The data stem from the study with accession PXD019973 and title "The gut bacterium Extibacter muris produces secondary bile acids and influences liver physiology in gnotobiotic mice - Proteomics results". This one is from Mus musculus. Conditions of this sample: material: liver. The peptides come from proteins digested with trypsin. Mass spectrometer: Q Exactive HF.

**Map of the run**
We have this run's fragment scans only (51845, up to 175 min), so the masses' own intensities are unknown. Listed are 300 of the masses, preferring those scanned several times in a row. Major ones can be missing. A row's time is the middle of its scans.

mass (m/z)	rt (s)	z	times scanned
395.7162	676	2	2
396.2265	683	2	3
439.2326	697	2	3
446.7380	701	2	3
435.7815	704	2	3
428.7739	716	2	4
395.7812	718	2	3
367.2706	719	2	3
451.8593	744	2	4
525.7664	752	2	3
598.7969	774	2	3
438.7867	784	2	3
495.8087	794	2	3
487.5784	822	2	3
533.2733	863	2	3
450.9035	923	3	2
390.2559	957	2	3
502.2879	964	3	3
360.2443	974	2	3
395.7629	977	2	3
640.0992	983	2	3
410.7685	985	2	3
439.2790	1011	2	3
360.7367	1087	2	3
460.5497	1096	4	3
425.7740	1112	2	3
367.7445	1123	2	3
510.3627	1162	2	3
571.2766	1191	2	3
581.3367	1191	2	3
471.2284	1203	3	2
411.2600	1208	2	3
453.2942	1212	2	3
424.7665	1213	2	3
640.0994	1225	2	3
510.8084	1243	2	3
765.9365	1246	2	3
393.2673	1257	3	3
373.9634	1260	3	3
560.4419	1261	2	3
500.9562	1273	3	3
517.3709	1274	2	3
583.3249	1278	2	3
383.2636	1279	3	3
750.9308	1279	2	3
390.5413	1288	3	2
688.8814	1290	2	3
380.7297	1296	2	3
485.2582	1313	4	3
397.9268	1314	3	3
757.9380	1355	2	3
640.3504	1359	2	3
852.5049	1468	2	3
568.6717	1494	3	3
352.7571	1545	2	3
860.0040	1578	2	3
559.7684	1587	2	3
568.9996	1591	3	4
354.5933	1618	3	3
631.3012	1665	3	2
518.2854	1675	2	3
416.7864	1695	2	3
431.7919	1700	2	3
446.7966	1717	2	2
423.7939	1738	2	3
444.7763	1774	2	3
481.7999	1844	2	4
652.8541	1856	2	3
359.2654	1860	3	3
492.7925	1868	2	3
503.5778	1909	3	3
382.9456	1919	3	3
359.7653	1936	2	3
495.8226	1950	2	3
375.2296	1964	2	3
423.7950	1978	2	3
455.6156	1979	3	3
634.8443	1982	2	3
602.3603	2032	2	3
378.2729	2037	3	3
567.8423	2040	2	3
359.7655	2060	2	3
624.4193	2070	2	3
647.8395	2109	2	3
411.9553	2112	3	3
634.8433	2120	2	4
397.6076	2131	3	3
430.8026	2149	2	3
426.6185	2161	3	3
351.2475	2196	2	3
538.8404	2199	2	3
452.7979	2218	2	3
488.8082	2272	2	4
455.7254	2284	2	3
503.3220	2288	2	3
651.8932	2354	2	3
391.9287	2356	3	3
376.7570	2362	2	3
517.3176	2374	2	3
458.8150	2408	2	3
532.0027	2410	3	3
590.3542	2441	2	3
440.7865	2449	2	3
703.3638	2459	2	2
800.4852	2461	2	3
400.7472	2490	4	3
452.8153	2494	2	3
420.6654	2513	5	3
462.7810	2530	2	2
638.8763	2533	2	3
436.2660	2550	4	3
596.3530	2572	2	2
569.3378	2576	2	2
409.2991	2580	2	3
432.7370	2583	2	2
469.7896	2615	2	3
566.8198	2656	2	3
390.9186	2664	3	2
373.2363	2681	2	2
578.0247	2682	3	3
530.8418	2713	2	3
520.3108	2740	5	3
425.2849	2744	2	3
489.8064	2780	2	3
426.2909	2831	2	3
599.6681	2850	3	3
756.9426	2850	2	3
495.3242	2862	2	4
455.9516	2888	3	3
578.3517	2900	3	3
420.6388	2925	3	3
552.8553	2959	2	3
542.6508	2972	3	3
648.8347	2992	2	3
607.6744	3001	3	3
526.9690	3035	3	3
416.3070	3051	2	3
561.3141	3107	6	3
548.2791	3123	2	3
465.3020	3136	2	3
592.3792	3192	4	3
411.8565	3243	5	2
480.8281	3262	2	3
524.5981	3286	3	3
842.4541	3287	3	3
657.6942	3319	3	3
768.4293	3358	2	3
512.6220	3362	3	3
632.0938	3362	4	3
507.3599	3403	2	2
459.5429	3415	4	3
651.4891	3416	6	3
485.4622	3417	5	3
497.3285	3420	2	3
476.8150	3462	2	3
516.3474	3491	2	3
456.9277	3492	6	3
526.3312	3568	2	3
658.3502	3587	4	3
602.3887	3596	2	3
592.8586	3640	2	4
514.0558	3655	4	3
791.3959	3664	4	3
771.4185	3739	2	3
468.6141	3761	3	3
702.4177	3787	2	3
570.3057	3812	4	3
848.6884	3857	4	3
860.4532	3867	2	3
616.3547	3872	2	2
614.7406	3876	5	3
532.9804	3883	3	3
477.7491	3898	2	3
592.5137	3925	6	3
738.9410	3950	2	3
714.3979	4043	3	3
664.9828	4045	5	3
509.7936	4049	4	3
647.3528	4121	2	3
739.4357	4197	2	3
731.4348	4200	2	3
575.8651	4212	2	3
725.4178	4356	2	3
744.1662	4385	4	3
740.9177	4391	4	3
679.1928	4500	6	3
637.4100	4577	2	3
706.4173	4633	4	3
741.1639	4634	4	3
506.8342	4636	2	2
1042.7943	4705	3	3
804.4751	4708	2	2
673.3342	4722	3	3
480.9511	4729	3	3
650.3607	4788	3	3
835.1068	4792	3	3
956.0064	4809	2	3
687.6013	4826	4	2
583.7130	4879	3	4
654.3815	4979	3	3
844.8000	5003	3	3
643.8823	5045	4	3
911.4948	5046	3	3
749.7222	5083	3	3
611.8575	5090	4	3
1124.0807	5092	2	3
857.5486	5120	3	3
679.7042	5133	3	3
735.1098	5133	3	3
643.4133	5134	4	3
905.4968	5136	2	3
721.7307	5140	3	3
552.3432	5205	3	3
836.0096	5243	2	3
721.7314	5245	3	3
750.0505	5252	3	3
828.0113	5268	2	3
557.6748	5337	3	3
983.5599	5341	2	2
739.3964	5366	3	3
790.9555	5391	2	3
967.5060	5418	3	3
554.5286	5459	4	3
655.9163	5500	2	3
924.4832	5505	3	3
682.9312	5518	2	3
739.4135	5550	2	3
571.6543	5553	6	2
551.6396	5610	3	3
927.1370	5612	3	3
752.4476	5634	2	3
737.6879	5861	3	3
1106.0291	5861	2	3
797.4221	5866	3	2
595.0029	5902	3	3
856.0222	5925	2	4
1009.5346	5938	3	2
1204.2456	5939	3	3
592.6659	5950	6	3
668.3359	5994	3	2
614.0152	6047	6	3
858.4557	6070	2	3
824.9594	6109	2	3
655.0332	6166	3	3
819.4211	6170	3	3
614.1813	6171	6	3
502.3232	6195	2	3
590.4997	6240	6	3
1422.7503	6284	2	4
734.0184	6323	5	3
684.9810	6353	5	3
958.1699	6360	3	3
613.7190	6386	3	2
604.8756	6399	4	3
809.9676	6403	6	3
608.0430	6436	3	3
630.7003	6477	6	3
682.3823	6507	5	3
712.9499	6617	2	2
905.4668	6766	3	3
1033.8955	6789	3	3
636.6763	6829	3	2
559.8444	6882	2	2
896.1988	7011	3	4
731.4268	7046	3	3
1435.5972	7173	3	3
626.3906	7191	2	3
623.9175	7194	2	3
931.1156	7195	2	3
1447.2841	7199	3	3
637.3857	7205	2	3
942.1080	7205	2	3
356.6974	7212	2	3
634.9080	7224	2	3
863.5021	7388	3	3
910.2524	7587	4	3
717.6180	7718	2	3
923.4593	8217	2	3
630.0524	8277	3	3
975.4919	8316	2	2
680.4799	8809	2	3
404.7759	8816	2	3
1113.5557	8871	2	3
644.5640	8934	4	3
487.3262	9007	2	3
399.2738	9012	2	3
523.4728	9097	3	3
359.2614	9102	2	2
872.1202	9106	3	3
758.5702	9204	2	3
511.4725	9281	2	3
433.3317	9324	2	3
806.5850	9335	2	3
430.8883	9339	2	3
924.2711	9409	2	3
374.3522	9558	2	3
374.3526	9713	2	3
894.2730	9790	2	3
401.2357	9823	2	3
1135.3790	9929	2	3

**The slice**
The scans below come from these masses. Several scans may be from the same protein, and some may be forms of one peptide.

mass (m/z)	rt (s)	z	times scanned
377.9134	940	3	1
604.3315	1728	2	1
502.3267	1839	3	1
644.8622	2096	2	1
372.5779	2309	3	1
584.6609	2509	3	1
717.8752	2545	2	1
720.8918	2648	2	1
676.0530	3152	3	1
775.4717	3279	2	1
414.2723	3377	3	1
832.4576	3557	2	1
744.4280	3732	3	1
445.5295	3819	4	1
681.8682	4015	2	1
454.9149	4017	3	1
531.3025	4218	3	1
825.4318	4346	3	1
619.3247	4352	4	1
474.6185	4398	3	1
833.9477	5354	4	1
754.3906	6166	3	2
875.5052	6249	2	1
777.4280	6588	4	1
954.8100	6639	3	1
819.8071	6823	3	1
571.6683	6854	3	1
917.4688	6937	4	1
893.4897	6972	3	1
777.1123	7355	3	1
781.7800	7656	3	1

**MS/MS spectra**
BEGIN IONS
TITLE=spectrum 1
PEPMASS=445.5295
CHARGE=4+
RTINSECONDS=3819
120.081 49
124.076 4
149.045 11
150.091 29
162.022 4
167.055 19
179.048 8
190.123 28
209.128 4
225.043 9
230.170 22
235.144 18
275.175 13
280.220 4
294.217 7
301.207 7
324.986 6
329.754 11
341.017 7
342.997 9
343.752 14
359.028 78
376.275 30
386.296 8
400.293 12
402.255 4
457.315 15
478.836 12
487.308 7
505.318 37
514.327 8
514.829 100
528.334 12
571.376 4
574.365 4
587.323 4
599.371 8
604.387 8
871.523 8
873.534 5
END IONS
Candidate peptides: {"[TMT6plex]-K[TMT6plex]VINDFVEK[TMT6plex]": 0.99}
From: Alpha-1-antitrypsin 1-4 (Serpina1d, Q00897) (or a close relative)
Explained peaks:
120.081	immonium F
230.170	tag ion
294.217	b1(2+)
343.752	b2(2+)
376.275	y1
400.293	b3(2+)
457.315	b4(2+)
487.308	y2-H2O
505.318	y2
514.829	b5(2+)
604.387	y3

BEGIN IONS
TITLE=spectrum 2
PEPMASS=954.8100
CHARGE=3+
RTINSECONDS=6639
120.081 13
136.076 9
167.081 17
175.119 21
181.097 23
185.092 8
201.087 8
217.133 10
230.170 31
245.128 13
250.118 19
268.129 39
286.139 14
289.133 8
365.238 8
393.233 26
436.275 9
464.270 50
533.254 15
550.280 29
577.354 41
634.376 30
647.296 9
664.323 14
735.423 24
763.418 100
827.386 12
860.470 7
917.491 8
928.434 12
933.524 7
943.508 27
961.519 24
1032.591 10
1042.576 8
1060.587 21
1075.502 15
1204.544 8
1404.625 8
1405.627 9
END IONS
Candidate peptides: {"[TMT6plex]-YAIGEPTVPSTLAEEFTYNPFMR": 0.99}
From: Hydroxyacylglutathione hydrolase, mitochondrial (Hagh, Q99KB8)
Explained peaks:
120.081	immonium F
136.076	immonium Y
167.081	internal PS-H2O
175.119	y1
185.092	internal PS
201.087	internal AE
217.133	internal PF-CO
230.170	tag ion
245.128	internal PF
268.129	internal PST-H2O
286.139	internal PST
289.133	y2-NH3
365.238	a1
393.233	b1
436.275	a2
464.270	b2
533.254	y4-NH3
550.280	y4
577.354	b3
634.376	b4
647.296	y5-NH3
664.323	y5
735.423	a5
763.418	b5
827.386	y6
860.470	b6
928.434	y7
933.524	a7
943.508	b7-H2O
961.519	b7
1032.591	a8
1042.576	b8-H2O
1060.587	b8
1075.502	y8
1204.544	y9
1404.625	y11
1405.627	y11+i

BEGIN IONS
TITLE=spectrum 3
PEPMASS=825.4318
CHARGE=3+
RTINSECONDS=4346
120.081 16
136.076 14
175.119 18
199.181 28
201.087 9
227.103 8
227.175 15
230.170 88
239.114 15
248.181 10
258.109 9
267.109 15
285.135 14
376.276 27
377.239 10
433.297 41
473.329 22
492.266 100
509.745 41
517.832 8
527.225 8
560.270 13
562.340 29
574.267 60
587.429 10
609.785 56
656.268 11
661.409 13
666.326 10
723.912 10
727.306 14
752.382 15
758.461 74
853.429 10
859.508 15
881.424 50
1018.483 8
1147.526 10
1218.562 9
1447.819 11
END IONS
Candidate peptides: {"[TMT6plex]-FDPYEHEALFHTPVEGK[TMT6plex]": 0.99}
From: GrpE protein homolog 1, mitochondrial (Grpel1, Q99LP6)
Explained peaks:
120.081	immonium F
136.076	immonium Y
201.087	internal EA
230.170	tag ion
239.114	internal HT
267.109	internal EH
285.135	internal FH
376.276	y1
377.239	b1
433.297	y2
492.266	b2
509.745	b6(2+)
527.225	internal PYEH
562.340	y3
574.267	b7(2+)
609.785	b8(2+)
656.268	internal PYEHE
661.409	y4
666.326	b9(2+)
727.306	internal PYEHEA
752.382	b4
758.461	y5
853.429	a5
859.508	y6
881.424	b5
1018.483	b6
1147.526	b7
1218.562	b8

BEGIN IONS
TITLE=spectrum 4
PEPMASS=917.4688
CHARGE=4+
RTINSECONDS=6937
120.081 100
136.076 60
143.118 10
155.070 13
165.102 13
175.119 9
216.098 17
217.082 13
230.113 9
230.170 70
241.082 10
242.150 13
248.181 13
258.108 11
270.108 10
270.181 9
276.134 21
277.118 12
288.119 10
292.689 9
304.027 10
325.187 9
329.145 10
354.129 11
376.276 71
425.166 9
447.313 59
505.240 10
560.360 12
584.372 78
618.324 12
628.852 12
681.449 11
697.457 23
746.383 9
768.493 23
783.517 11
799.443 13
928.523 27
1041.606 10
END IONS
Candidate peptides: {"FQSAAIGALQEASEAYLVGLFEDTNLC[Carbamidomethyl]AIHAK[TMT6plex]": 0.90}
From: Histone H3.3 (H3-3a, P84244) (or a close relative)
Explained peaks:
120.081	immonium F
136.076	immonium Y
216.098	internal QS
217.082	internal SE
230.113	internal SAA
230.170	tag ion
242.150	internal LQ
258.108	internal QE
270.108	internal EAS-H2O
270.181	internal LVG
276.134	b2
277.118	internal FE
288.119	internal EAS
292.689	y3(2+)
329.145	internal QEA
376.276	y1
447.313	y2
505.240	b5
584.372	y3
618.324	b6
628.852	y9(2+)
697.457	y4
746.383	b8
768.493	y5
928.523	y6
1041.606	y7

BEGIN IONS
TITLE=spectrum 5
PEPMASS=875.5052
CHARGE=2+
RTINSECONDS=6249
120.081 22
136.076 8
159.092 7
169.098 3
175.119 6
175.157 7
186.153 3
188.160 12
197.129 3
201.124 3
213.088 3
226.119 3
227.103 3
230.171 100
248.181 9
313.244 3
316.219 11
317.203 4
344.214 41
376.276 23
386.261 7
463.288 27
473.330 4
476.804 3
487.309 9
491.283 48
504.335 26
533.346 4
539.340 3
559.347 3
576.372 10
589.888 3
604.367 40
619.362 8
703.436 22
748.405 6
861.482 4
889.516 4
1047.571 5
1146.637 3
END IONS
Candidate peptides: {"[TMT6plex]-NFIVWLEDQK[TMT6plex]": 0.99}
From: RNA transcription, translation and transport factor protein (RTRAF, Q9CQE8)
Explained peaks:
120.081	immonium F
159.092	immonium W
230.171	tag ion
316.219	a1
344.214	b1
376.276	y1
463.288	a2
487.309	y2-NH3
491.283	b2
504.335	y2
576.372	a3
604.367	b3
619.362	y3
703.436	b4
748.405	y4
861.482	y5
889.516	b5
1047.571	y6
1146.637	y7

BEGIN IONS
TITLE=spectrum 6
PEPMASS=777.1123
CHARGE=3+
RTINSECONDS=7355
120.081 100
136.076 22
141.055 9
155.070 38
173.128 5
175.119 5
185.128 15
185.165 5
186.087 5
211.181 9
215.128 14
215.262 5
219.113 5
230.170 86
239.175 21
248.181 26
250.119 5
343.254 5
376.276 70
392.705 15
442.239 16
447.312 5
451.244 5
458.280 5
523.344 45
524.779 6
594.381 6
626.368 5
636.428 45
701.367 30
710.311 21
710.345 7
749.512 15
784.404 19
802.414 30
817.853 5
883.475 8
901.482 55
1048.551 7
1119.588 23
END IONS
Candidate peptides: {"[TMT6plex]-LDQDTVFALANYILFK[TMT6plex]": 0.99}
From: Alpha-1-antitrypsin 1-4 (Serpina1d, Q00897) (or a close relative)
Explained peaks:
120.081	immonium F
136.076	immonium Y
185.128	internal AL
186.087	internal AN
219.113	internal FA
230.170	tag ion
343.254	b1
376.276	y1
458.280	b2
523.344	y2
636.428	y3
701.367	b4
749.512	y4
784.404	b5-H2O
802.414	b5
883.475	b6-H2O
901.482	b6
1048.551	b7
1119.588	b8

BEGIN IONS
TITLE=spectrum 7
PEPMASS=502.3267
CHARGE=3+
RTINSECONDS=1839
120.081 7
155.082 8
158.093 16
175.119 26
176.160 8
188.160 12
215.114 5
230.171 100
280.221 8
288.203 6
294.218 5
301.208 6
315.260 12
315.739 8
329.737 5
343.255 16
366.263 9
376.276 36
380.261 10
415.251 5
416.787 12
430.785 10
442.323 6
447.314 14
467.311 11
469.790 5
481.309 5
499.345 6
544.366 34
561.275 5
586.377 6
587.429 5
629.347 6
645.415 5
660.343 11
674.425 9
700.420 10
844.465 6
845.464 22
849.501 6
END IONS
Candidate peptides: {"[TMT6plex]-K[TMT6plex]ATTTPAK[TMT6plex]": 0.99}
From: Nucleolin (Ncl, P09405)
Explained peaks:
230.171	tag ion
294.218	b1(2+)
329.737	b2(2+)
376.276	y1
380.261	b3(2+)
415.251	y6-H2O(2+)
430.785	b4(2+)
447.314	y2
481.309	b5(2+)
544.366	y3
587.429	b1
645.415	y4
Probable second peptide in the scan: [TMT6plex]-IVGSNAGR, charge 2, m/z 501.80; its peaks: y1 175.119, b2 442.323, b3 499.345, y6 561.275, b4 586.377, y7 660.343, b5 700.420

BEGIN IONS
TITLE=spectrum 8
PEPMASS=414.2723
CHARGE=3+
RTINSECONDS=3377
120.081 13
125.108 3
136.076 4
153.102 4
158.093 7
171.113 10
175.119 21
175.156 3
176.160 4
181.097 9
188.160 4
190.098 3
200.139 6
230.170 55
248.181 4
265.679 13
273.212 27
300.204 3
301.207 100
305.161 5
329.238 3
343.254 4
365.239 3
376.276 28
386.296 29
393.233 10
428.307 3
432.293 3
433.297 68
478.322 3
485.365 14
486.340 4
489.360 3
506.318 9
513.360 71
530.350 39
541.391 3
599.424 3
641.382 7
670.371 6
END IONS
Candidate peptides: {"[TMT6plex]-ALVPTPGK[TMT6plex]": 0.99}
From: Nucleolin (Ncl, P09405)
Explained peaks:
230.170	tag ion
265.679	y3(2+)
273.212	a1
301.207	b1
376.276	y1
386.296	a2
433.297	y2
485.365	a3
513.360	b3
530.350	y3

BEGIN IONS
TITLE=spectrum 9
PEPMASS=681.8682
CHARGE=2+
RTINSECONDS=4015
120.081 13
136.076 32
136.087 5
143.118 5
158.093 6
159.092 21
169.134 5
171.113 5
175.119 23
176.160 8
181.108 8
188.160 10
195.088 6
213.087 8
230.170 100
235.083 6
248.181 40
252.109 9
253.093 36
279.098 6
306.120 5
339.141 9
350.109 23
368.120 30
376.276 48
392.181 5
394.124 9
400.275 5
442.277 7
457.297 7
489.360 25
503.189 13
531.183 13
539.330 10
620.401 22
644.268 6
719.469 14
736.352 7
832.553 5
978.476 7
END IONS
Candidate peptides: {"HDDYLVMLK[TMT6plex]": 0.99}
From: RNA transcription, translation and transport factor protein (RTRAF, Q9CQE8)
Explained peaks:
136.076	immonium Y
230.170	tag ion
235.083	b2-H2O
253.093	b2
279.098	internal DY
350.109	b3-H2O
368.120	b3
376.276	y1
392.181	internal DYL
394.124	internal DDY
489.360	y2
503.189	a4
531.183	b4
620.401	y3
644.268	b5
719.469	y4
832.553	y5

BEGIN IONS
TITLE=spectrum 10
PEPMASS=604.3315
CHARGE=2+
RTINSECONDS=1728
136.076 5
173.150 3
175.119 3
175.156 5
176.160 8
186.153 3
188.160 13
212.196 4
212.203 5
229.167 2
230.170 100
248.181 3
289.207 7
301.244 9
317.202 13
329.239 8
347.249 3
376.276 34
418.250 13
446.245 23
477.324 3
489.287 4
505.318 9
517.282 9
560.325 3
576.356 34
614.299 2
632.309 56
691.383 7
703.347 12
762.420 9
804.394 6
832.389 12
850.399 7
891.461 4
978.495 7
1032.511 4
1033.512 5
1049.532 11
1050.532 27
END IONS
Candidate peptides: {"[TMT6plex]-SEADAEK[TMT6plex]": 0.99}
From: Nucleolin (Ncl, P09405)
Explained peaks:
230.170	tag ion
289.207	a1
317.202	b1
376.276	y1
418.250	a2
446.245	b2
489.287	a3
505.318	y2
517.282	b3
576.356	y3
614.299	b4-H2O
632.309	b4
691.383	y4
703.347	b5
762.420	y5
804.394	a6
832.389	b6
891.461	y6

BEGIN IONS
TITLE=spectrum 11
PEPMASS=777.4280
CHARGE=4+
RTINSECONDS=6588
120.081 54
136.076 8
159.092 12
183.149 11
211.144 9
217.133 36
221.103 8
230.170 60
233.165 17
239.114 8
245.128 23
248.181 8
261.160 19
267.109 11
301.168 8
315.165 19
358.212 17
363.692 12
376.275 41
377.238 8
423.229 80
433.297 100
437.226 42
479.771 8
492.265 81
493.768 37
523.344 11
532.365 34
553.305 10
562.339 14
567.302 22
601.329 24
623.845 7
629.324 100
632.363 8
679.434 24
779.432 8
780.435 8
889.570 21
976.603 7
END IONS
Candidate peptides: {"[TMT6plex]-FDHPFLFIIFEEHTQSPIFVGK[TMT6plex]": 0.50, "[TMT6plex]-FDHPFLFIIFEEHTQSPLFVGK[TMT6plex]": 0.50}
Mass alone cannot separate the I and L versions.
From: Alpha-1-antitrypsin 1-4 (Serpina1d, Q00897) (or a close relative)
Explained peaks for the leading candidate:
120.081	immonium F
183.149	internal PI-CO
211.144	internal PI
217.133	internal PF-CO
221.103	internal HT-H2O
230.170	tag ion
233.165	internal FL-CO
239.114	internal HT
245.128	internal PF
261.160	internal FL
267.109	internal EH
315.165	b3(2+)
358.212	internal PFL
363.692	b4(2+)
376.275	y1
377.238	b1
433.297	y2
437.226	b5(2+)
492.265	b2
493.768	b6(2+)
532.365	y3
567.302	b7(2+)
601.329	a3
623.845	b8(2+)
629.324	b3
679.434	y4
889.570	y6
976.603	y7

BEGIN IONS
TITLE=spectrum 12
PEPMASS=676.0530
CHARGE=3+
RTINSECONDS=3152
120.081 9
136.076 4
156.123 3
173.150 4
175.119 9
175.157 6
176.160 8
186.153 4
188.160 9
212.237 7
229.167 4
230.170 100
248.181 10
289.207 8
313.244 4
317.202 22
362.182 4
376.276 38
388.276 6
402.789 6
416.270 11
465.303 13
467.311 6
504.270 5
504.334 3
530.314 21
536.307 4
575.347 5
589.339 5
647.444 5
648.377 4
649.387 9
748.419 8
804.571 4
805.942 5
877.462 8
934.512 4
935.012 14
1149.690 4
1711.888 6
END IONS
Candidate peptides: {"[TMT6plex]-SVNFAESEEAK[TMT6plex]K[TMT6plex]": 0.99}
From: Alpha-1-antitrypsin 1-4 (Serpina1d, Q00897) (or a close relative)
Explained peaks:
120.081	immonium F
230.170	tag ion
289.207	a1
317.202	b1
376.276	y1
388.276	a2
402.789	y3(2+)
416.270	b2
467.311	y4(2+)
530.314	b3
575.347	y6(2+)
748.419	b5
804.571	y3
805.942	y10(2+)
877.462	b6
1149.690	y6

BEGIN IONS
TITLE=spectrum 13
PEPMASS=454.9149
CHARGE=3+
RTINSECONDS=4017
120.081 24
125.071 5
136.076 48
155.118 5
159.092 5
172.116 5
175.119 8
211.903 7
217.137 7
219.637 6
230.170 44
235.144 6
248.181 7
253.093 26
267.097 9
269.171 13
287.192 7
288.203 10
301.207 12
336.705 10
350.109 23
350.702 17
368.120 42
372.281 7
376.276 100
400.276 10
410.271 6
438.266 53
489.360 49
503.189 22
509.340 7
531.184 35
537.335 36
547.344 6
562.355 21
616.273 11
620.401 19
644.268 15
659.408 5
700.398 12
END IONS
The same neutral mass as scan 9, at another charge and at about the same time. The peaks in common include that scan's b2, b3, b4, b5, y1, y2 and y3.
Candidate peptides: {"HDDYLVMLK[TMT6plex]": 0.99}
From: RNA transcription, translation and transport factor protein (RTRAF, Q9CQE8)
Explained peaks:
136.076	immonium Y
230.170	tag ion
253.093	b2
350.109	b3-H2O
368.120	b3
376.276	y1
489.360	y2
503.189	a4
531.184	b4
616.273	a5
620.401	y3
644.268	b5

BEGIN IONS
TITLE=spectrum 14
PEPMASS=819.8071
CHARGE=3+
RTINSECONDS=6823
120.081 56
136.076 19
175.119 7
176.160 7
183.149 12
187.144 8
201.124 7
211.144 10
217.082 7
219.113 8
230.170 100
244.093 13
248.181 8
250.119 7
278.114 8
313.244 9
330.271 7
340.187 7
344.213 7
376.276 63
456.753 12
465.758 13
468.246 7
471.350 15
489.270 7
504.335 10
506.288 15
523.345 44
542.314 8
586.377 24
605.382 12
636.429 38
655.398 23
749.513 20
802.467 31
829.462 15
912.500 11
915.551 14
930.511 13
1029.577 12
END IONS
Compared with scan 6, the neutral mass is about 128.08 Da heavier. Recurring here: that scan's y1, y2, y3 and y4. Moved by the same mass: scan 6's b1 to 471.350 (b2 here), b2 to 586.377 (b3 here), b4 to 829.462 (b5 here), b5 to 930.511 (b6 here), b6 to 1029.577 (b7 here).
Candidate peptides: {"K[TMT6plex]LDQDTVFALANYILFK[TMT6plex]": 0.95}
From: Alpha-1-antitrypsin 1-4 (Serpina1d, Q00897) (or a close relative)
Explained peaks:
120.081	immonium F
136.076	immonium Y
201.124	internal TV
217.082	internal DT
219.113	internal FA
230.170	tag ion
244.093	internal DQ
250.119	internal NY-CO
278.114	internal NY
330.271	a1
376.276	y1
456.753	b6-H2O(2+)
465.758	b6(2+)
471.350	b2
506.288	b7-H2O(2+)
523.345	y2
586.377	b3
636.429	y3
749.513	y4
829.462	b5
912.500	b6-H2O
930.511	b6
1029.577	b7

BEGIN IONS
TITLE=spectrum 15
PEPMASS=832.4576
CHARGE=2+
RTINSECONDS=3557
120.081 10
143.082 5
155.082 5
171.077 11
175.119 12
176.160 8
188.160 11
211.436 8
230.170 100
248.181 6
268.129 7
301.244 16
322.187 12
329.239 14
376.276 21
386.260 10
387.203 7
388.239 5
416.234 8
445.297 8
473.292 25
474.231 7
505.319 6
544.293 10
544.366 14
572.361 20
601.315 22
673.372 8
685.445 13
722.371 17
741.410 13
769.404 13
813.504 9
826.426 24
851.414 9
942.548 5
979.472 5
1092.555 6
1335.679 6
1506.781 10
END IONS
Candidate peptides: {"[TMT6plex]-VGSVLQEGC[Carbamidomethyl]EK[TMT6plex]": 0.99}
From: Succinate dehydrogenase [ubiquinone] flavoprotein subunit, mitochondrial (Sdha, Q8K2B3)
Explained peaks:
230.170	tag ion
301.244	a1
329.239	b1
376.276	y1
386.260	b2
445.297	a3
473.292	b3
505.319	y2
544.366	a4
572.361	b4
685.445	b5
722.371	y4
813.504	b6
851.414	y5
942.548	b7
979.472	y6
1092.555	y7
1335.679	y10

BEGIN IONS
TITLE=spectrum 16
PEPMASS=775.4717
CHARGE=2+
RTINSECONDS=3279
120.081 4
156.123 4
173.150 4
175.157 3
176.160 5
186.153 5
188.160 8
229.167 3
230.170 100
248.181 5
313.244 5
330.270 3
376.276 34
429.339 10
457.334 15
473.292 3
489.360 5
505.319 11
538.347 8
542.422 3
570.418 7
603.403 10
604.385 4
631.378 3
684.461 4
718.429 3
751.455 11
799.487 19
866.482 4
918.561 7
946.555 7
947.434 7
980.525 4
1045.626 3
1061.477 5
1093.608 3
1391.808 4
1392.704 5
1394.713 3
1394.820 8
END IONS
Compared with scan 1, the neutral mass is about 229.16 Da lighter. Shared peaks include that scan's y1, y2 and y3.
Candidate peptides: {"K[TMT6plex]VINDFVEK[TMT6plex]": 0.95}
From: Alpha-1-antitrypsin 1-4 (Serpina1d, Q00897) (or a close relative)
Explained peaks:
120.081	immonium F
230.170	tag ion
330.270	a1
376.276	y1
429.339	a2
457.334	b2
505.319	y2
542.422	a3
570.418	b3
604.385	y3
684.461	b4
751.455	y4
799.487	b5
866.482	y5
918.561	a6
946.555	b6
980.525	y6
1045.626	b7
1093.608	y7

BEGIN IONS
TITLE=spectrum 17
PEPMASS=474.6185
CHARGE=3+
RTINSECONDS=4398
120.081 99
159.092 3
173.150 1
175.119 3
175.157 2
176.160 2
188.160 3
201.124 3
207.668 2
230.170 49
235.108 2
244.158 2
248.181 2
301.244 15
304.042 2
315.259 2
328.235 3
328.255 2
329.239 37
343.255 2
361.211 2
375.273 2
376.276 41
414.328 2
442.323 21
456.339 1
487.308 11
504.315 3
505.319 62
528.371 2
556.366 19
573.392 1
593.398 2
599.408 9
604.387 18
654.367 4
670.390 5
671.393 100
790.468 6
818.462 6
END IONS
Against scan 16, the neutral mass is about 128.10 Da lighter. Recurring here: that scan's y1, y2 and y3. Shifted by that mass: that scan's b2 to 329.239 (b1 here), b3 to 442.323 (b2 here), b4 to 556.366 (b3 here), b5 to 671.393 (b4 here), b6 to 818.462 (b5 here).
Candidate peptides: {"[TMT6plex]-VINDFVEK[TMT6plex]": 0.99}
From: Alpha-1-antitrypsin 1-4 (Serpina1d, Q00897) (or a close relative)
Explained peaks:
120.081	immonium F
230.170	tag ion
244.158	y2-H2O(2+)
301.244	a1
329.239	b1
376.276	y1
414.328	a2
442.323	b2
487.308	y2-H2O
505.319	y2
528.371	a3
556.366	b3
604.387	y3
654.367	b4-NH3
671.393	b4
790.468	a5
818.462	b5

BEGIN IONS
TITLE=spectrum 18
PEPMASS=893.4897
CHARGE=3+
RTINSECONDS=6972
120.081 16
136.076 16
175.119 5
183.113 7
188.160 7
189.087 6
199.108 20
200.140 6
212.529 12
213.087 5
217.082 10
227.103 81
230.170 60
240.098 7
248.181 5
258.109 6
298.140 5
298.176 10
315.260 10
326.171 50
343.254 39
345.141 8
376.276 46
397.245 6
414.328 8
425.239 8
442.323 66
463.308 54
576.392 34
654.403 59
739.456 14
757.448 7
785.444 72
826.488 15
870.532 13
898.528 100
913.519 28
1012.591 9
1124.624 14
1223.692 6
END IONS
Candidate peptides: {"[TMT6plex]-LVPDMIPEVVSEQVSSYLSK[TMT6plex]": 0.90}
From: Cytosolic non-specific dipeptidase (Cndp2, Q9D1A2)
Explained peaks:
136.076	immonium Y
189.087	internal SE-CO
199.108	internal PE-CO
213.087	internal PD
217.082	internal SE
227.103	internal PE
230.170	tag ion
240.098	internal EQ-H2O
258.109	internal EQ
315.260	a1
326.171	internal PEV
343.254	b1
345.141	internal SEQ
376.276	y1
414.328	a2
425.239	internal PEVV
442.323	b2
463.308	y2
576.392	y3
654.403	b4
739.456	y4
757.448	a5
785.444	b5
826.488	y5
870.532	a6
898.528	b6
913.519	y6
1012.591	y7
1124.624	b8
1223.692	b9

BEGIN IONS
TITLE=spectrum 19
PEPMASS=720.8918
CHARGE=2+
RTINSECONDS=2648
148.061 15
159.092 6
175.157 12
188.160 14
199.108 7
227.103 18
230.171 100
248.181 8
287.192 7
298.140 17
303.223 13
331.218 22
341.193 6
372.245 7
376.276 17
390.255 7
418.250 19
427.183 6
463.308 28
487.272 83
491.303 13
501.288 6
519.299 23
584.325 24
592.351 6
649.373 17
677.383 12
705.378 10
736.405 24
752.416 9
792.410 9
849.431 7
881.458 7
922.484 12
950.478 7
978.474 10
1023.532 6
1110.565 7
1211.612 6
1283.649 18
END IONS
Candidate peptides: {"[TMT6plex]-TSTWSGESK[TMT6plex]": 0.99}
From: Nucleolin (Ncl, P09405)
Explained peaks:
159.092	immonium W
230.171	tag ion
303.223	a1
331.218	b1
376.276	y1
390.255	a2
418.250	b2
463.308	y2
491.303	a3
501.288	b3-H2O
519.299	b3
592.351	y3
649.373	y4
677.383	a4
705.378	b4
736.405	y5
792.410	b5
849.431	b6
922.484	y6
950.478	a7
978.474	b7
1023.532	y7
1110.565	y8

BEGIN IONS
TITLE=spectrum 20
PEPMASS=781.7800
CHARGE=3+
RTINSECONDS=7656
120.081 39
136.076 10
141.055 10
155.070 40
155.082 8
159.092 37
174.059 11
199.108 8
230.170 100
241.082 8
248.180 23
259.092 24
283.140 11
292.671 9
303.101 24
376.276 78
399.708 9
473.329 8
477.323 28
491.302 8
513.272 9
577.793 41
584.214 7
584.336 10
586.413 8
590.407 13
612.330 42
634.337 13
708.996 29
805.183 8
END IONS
Candidate peptides: {"[TMT6plex]-SGTHWLNEIVC[Carbamidomethyl]LILTK[TMT6plex] via the M+1 peak": 0.99}
From: Sulfotransferase 2A8 (Sult2a8, Q8BGL3)
Explained peaks:
159.092	immonium W
230.170	tag ion
376.276	y1
399.708	b5(2+)
477.323	y2
513.272	b7(2+)
577.793	b8(2+)
584.336	a4
590.407	y3
612.330	b4
634.337	b9(2+)

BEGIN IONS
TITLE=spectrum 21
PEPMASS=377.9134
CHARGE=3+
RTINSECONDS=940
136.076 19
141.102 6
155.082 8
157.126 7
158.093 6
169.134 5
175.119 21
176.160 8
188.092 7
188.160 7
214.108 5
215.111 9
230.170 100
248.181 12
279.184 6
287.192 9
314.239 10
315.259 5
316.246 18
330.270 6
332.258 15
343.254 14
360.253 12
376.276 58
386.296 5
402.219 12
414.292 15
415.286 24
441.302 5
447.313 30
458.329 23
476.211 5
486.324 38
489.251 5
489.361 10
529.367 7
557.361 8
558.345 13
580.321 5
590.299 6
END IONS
Candidate peptides: {"K[TMT6plex]GAAQAK[TMT6plex]": 0.80}
From: Nucleolin (Ncl, P09405), if the peptide is right
Explained peaks:
230.170	tag ion
279.184	b4(2+)
330.270	a1
376.276	y1
415.286	b2
447.313	y2
458.329	a3
486.324	b3
529.367	a4
557.361	b4
558.345	y3-NH3

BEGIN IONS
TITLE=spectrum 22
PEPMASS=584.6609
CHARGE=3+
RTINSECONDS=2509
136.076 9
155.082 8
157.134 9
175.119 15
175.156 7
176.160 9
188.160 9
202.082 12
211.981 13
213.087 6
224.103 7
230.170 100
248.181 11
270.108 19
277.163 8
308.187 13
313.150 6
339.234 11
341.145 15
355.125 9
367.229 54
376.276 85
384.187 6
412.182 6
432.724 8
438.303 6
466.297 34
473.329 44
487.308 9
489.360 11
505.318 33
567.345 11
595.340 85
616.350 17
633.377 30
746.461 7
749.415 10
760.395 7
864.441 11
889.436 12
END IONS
Candidate peptides: {"[TMT6plex]-HVEPGN[Deamidated]AAIQEK[TMT6plex]": 0.99}
From: Hydroxyacylglutathione hydrolase, mitochondrial (Hagh, Q99KB8)
Explained peaks:
155.082	internal PG
230.170	tag ion
270.108	internal PGN[Deamidated]
308.187	y3-H2O(2+)
339.234	a1
341.145	internal PGN[Deamidated]A
367.229	b1
376.276	y1
412.182	internal PGN[Deamidated]AA
432.724	b6(2+)
438.303	a2
466.297	b2
487.308	y2-H2O
505.318	y2
567.345	a3
595.340	b3
616.350	y3-NH3
633.377	y3
746.461	y4
749.415	b5
864.441	b6

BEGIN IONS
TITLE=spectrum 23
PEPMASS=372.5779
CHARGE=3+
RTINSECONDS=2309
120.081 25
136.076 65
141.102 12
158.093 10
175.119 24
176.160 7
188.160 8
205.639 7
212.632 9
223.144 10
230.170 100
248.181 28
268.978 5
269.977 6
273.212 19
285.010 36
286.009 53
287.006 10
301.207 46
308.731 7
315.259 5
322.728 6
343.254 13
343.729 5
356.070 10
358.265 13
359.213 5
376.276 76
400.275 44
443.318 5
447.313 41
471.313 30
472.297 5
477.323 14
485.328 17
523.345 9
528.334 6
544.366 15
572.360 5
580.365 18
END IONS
Candidate peptides: {"[TMT6plex]-AVATPAK[TMT6plex]": 0.99}
From: Nucleolin (Ncl, P09405)
Explained peaks:
230.170	tag ion
273.212	a1
301.207	b1
358.265	y1-H2O
376.276	y1
400.275	b2
443.318	a3
447.313	y2
471.313	b3
544.366	y3
572.360	b4

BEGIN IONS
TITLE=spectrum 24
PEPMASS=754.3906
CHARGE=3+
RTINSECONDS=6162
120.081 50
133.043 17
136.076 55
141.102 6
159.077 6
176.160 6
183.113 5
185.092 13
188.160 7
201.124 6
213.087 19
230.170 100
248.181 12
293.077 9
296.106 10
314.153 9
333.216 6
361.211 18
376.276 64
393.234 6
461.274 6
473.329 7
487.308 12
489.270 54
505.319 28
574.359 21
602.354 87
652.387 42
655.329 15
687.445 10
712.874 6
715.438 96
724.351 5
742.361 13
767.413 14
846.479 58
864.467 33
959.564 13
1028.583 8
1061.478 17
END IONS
Candidate peptides: no peptide assigned

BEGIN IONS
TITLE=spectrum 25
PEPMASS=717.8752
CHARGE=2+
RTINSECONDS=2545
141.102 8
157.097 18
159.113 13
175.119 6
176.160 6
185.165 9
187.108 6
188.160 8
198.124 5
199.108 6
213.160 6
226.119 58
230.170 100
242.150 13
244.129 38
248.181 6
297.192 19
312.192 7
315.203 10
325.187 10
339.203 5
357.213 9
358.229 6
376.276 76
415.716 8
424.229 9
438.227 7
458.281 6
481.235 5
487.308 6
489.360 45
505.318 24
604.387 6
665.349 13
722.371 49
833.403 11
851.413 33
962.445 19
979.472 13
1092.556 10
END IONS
Against scan 15, this peptide measures about 229.16 Da lighter. Recurring here: that scan's y1, y2, y4, y5, y6 and y7. Moved by the same mass: scan 15's b2 to 157.097, b3 to 244.129.
Candidate peptides: {"VGSVLQEGC[Carbamidomethyl]EK[TMT6plex]": 0.99}
From: Succinate dehydrogenase [ubiquinone] flavoprotein subunit, mitochondrial (Sdha, Q8K2B3)
Explained peaks:
157.097	b2
159.113	internal SV-CO
185.165	internal VL-CO
187.108	internal SV
213.160	internal VL
226.119	b3-H2O
230.170	tag ion
242.150	internal LQ
244.129	b3
325.187	b4-H2O
357.213	internal GSVL
376.276	y1
481.235	y6-H2O(2+)
487.308	y2-H2O
505.318	y2
665.349	y3
722.371	y4
833.403	y5-H2O
851.413	y5
962.445	y6-NH3
979.472	y6
1092.556	y7

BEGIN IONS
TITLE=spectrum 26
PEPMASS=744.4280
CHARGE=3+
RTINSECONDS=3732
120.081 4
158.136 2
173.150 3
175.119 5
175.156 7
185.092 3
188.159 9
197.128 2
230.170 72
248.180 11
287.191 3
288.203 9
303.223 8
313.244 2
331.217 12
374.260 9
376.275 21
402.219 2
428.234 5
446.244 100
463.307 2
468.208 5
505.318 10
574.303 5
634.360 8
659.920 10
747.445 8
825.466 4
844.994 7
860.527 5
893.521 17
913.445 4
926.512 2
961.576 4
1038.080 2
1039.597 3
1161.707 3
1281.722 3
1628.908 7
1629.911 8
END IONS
Candidate peptides: {"[TMT6plex]-TDPPSADK[TMT6plex]TLLEEK[TMT6plex]": 0.99}
From: GrpE protein homolog 1, mitochondrial (Grpel1, Q99LP6)
Explained peaks:
185.092	internal PS
230.170	tag ion
303.223	a1
331.217	b1
376.275	y1
428.234	b2-H2O
446.244	b2
468.208	internal PPSAD
505.318	y2
634.360	y3
659.920	y7(2+)
747.445	y4
825.466	internal PPSADK[TMT6plex]
844.994	y11(2+)
860.527	y5
893.521	y12(2+)
913.445	b7
961.576	y6

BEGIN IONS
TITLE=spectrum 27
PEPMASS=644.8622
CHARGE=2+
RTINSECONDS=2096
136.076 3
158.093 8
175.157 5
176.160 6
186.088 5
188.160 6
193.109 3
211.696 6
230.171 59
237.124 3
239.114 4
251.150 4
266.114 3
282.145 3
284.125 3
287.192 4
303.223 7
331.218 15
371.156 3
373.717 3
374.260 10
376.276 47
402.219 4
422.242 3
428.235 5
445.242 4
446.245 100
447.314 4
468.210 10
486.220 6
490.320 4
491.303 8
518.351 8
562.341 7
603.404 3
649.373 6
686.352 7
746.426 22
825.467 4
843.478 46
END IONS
Relative to scan 26, this peptide measures about 942.55 Da lighter. Shared peaks include scan 26's b1, b2 and y1. Moved by the same mass, divided by the ion's charge: scan 26's y11(2+) to 373.717 (y5(2+) here), y12(2+) to 422.242 (y6(2+) here).
Candidate peptides: {"[TMT6plex]-TDPPSADK[TMT6plex]": 0.99}
From: GrpE protein homolog 1, mitochondrial (Grpel1, Q99LP6)
Explained peaks:
230.171	tag ion
282.145	internal PPS
303.223	a1
331.218	b1
371.156	internal PSAD
373.717	y5(2+)
376.276	y1
422.242	y6(2+)
428.235	b2-H2O
446.245	b2
468.210	internal PPSAD
491.303	y2
562.341	y3
649.373	y4
746.426	y5
825.467	y6-H2O
843.478	y6

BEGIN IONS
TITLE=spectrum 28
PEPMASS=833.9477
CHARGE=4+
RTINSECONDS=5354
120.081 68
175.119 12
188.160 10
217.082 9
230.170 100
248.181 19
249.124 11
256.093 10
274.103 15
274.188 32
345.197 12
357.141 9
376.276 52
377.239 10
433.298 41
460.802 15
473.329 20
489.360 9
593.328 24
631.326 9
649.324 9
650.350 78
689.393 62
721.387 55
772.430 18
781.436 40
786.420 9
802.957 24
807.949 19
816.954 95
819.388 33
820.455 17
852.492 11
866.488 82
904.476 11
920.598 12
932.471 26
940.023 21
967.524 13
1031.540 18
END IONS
Candidate peptides: {"[TMT6plex]-FVSK[TMT6plex]PGSSEPSAVFTGDTLFVAGC[Carbamidomethyl]GK[TMT6plex]": 0.99}
From: Hydroxyacylglutathione hydrolase, mitochondrial (Hagh, Q99KB8)
Explained peaks:
120.081	immonium F
217.082	internal SE
230.170	tag ion
249.124	internal FT
256.093	internal TGD-H2O
274.103	internal TGD
376.276	y1
377.239	b1
433.298	y2
460.802	b4(2+)
593.328	y3
650.350	y4
689.393	b9(2+)
721.387	y5
772.430	b11-H2O(2+)
781.436	b11(2+)
807.949	b12-H2O(2+)
816.954	b12(2+)
820.455	y6
866.488	b13(2+)
920.598	b4
940.023	b14(2+)
967.524	y7

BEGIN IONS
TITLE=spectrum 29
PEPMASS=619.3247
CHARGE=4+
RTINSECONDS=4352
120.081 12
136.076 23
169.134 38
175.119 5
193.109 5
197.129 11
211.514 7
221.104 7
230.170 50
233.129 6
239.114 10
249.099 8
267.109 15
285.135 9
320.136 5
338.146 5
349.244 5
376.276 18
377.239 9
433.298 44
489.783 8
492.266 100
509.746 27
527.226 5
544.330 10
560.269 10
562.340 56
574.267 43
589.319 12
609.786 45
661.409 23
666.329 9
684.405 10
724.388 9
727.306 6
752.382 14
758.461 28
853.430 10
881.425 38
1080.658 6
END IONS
Same neutral mass as scan 3, at another charge and at about the same time. Shared peaks include that scan's b7(2+), b8(2+), b9(2+), y1, y2, y3, y4 and y5.
Candidate peptides: {"[TMT6plex]-FDPYEHEALFHTPVEGK[TMT6plex]": 0.99}
From: GrpE protein homolog 1, mitochondrial (Grpel1, Q99LP6)
Explained peaks:
120.081	immonium F
136.076	immonium Y
169.134	internal PV-CO
197.129	internal PV
221.104	internal HT-H2O
230.170	tag ion
239.114	internal HT
249.099	internal EH-H2O
267.109	internal EH
285.135	internal FH
320.136	internal HEA-H2O
338.146	internal HEA
349.244	a1
376.276	y1
377.239	b1
433.298	y2
489.783	y7-H2O(2+)
492.266	b2
509.746	b6(2+)
527.226	internal PYEH
544.330	y3-H2O
562.340	y3
574.267	b7(2+)
589.319	b3
609.786	b8(2+)
661.409	y4
666.329	b9(2+)
724.388	a4
727.306	internal PYEHEA
752.382	b4
758.461	y5
853.430	a5
881.425	b5

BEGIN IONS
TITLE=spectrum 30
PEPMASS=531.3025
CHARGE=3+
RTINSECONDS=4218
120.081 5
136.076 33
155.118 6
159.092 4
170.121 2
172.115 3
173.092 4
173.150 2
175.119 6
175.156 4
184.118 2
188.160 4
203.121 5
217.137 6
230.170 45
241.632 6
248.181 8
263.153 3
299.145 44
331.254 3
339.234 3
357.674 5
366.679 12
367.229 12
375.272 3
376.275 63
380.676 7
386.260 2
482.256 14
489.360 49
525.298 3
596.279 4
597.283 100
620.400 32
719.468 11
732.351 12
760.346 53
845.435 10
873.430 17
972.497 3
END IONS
Against scan 13, the neutral mass is about 229.16 Da heavier. Recurring here: scan 13's y1, y2 and y3. Moved by the same mass: that scan's b2 to 482.256, b3 to 597.283, b4 to 760.346, b5 to 873.430.
Candidate peptides: {"[TMT6plex]-HDDYLVMLK[TMT6plex]": 0.99}
From: RNA transcription, translation and transport factor protein (RTRAF, Q9CQE8)
Explained peaks:
136.076	immonium Y
184.118	b1(2+)
230.170	tag ion
241.632	b2(2+)
299.145	b3(2+)
339.234	a1
367.229	b1
376.275	y1
380.676	b4(2+)
482.256	b2
489.360	y2
525.298	p-H2O(3+)
597.283	b3
620.400	y3
719.468	y4
732.351	a4
760.346	b4
845.435	a5
873.430	b5
972.497	b6

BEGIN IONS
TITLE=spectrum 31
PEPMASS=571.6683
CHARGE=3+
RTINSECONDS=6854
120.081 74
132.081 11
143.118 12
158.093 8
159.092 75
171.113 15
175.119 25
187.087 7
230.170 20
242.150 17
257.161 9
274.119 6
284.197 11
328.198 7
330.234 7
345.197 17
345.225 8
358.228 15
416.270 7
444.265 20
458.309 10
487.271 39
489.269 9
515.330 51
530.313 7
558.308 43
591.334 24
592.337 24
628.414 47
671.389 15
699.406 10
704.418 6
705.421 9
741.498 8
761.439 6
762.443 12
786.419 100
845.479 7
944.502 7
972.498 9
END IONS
Candidate peptides: {"[TMT6plex]-QEAIDWLLGLAVR": 0.99}
From: RNA transcription, translation and transport factor protein (RTRAF, Q9CQE8)
Explained peaks:
143.118	internal LG-CO
158.093	y1-NH3
159.092	immonium W
171.113	internal LG
175.119	y1
230.170	tag ion
242.150	internal GLA
257.161	y2-NH3
284.197	internal LLG
328.198	y3-NH3
330.234	a1
345.225	y3
358.228	b1
458.309	y4
487.271	b2
515.330	y5
530.313	a3
558.308	b3
628.414	y6
671.389	b4
741.498	y7
786.419	b5
944.502	a6
972.498	b6

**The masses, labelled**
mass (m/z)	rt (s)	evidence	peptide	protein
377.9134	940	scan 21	K[TMT6plex]GAAQAK[TMT6plex] (uncertain)	Ncl, if the peptide is right
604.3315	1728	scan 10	[TMT6plex]-SEADAEK[TMT6plex]	Ncl
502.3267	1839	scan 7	[TMT6plex]-K[TMT6plex]ATTTPAK[TMT6plex]	Ncl
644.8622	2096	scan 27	[TMT6plex]-TDPPSADK[TMT6plex]	Grpel1
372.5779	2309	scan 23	[TMT6plex]-AVATPAK[TMT6plex]	Ncl
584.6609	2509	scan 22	[TMT6plex]-HVEPGN[Deamidated]AAIQEK[TMT6plex]	Hagh
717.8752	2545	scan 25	VGSVLQEGC[Carbamidomethyl]EK[TMT6plex]	Sdha
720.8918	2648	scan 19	[TMT6plex]-TSTWSGESK[TMT6plex]	Ncl
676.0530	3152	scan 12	[TMT6plex]-SVNFAESEEAK[TMT6plex]K[TMT6plex]	Serpina1d (or a close relative)
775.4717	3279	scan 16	K[TMT6plex]VINDFVEK[TMT6plex]	Serpina1d (or a close relative)
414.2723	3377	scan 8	[TMT6plex]-ALVPTPGK[TMT6plex]	Ncl
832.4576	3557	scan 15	[TMT6plex]-VGSVLQEGC[Carbamidomethyl]EK[TMT6plex]	Sdha
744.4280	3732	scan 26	[TMT6plex]-TDPPSADK[TMT6plex]TLLEEK[TMT6plex]	Grpel1
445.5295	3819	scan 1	[TMT6plex]-K[TMT6plex]VINDFVEK[TMT6plex]	Serpina1d (or a close relative)
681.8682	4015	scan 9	HDDYLVMLK[TMT6plex]	RTRAF
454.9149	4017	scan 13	HDDYLVMLK[TMT6plex]	RTRAF
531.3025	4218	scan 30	[TMT6plex]-HDDYLVMLK[TMT6plex]	RTRAF
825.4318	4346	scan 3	[TMT6plex]-FDPYEHEALFHTPVEGK[TMT6plex]	Grpel1
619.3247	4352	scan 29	[TMT6plex]-FDPYEHEALFHTPVEGK[TMT6plex]	Grpel1
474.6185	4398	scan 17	[TMT6plex]-VINDFVEK[TMT6plex]	Serpina1d (or a close relative)
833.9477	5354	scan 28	[TMT6plex]-FVSK[TMT6plex]PGSSEPSAVFTGDTLFVAGC[Carbamidomethyl]GK[TMT6plex]	Hagh
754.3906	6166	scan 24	unassigned	-
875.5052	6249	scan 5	[TMT6plex]-NFIVWLEDQK[TMT6plex]	RTRAF
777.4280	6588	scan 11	[TMT6plex]-FDHPFLFIIFEEHTQSPIFVGK[TMT6plex] (I or L uncertain)	Serpina1d (or a close relative)
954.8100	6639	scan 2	[TMT6plex]-YAIGEPTVPSTLAEEFTYNPFMR	Hagh
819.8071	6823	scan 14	K[TMT6plex]LDQDTVFALANYILFK[TMT6plex]	Serpina1d (or a close relative)
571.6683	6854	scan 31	[TMT6plex]-QEAIDWLLGLAVR	RTRAF
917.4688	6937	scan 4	FQSAAIGALQEASEAYLVGLFEDTNLC[Carbamidomethyl]AIHAK[TMT6plex]	H3-3a (or a close relative)
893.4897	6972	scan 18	[TMT6plex]-LVPDMIPEVVSEQVSSYLSK[TMT6plex]	Cndp2
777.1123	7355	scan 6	[TMT6plex]-LDQDTVFALANYILFK[TMT6plex]	Serpina1d (or a close relative)
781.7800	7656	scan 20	[TMT6plex]-SGTHWLNEIVC[Carbamidomethyl]LILTK[TMT6plex] via the M+1 peak	Sult2a8

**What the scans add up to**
- Scans 1, 6, 11, 12, 14, 16 and 17: 6 peptides of Alpha-1-antitrypsin 1-4 (Serpina1d, Q00897). These scans cover residues 162-181, 193-209 and 385-406 of its 413 residues. Each could also come from a close relative.
- Scans 2, 22 and 28: 3 peptides of Hydroxyacylglutathione hydrolase, mitochondrial (Hagh, Q99KB8). These scans cover residues 167-192, 234-245 and 253-275 of its 309 residues.
- Scans 3, 26, 27 and 29: 3 peptides of GrpE protein homolog 1, mitochondrial (Grpel1, Q99LP6). These scans cover residues 51-64 and 170-186 of its 217 residues.
- Scans 5, 9, 13, 30 and 31: 3 peptides of RNA transcription, translation and transport factor protein (RTRAF, Q9CQE8). These scans cover residues 27-36, 77-89 and 146-154 of its 244 residues.
- Scans 7, 8, 10, 19 and 23: 5 peptides of Nucleolin (Ncl, P09405). These scans cover residues 55-62, 89-95, 117-124, 440-446 and 479-487 of its 707 residues. Scan 21 may belong here too.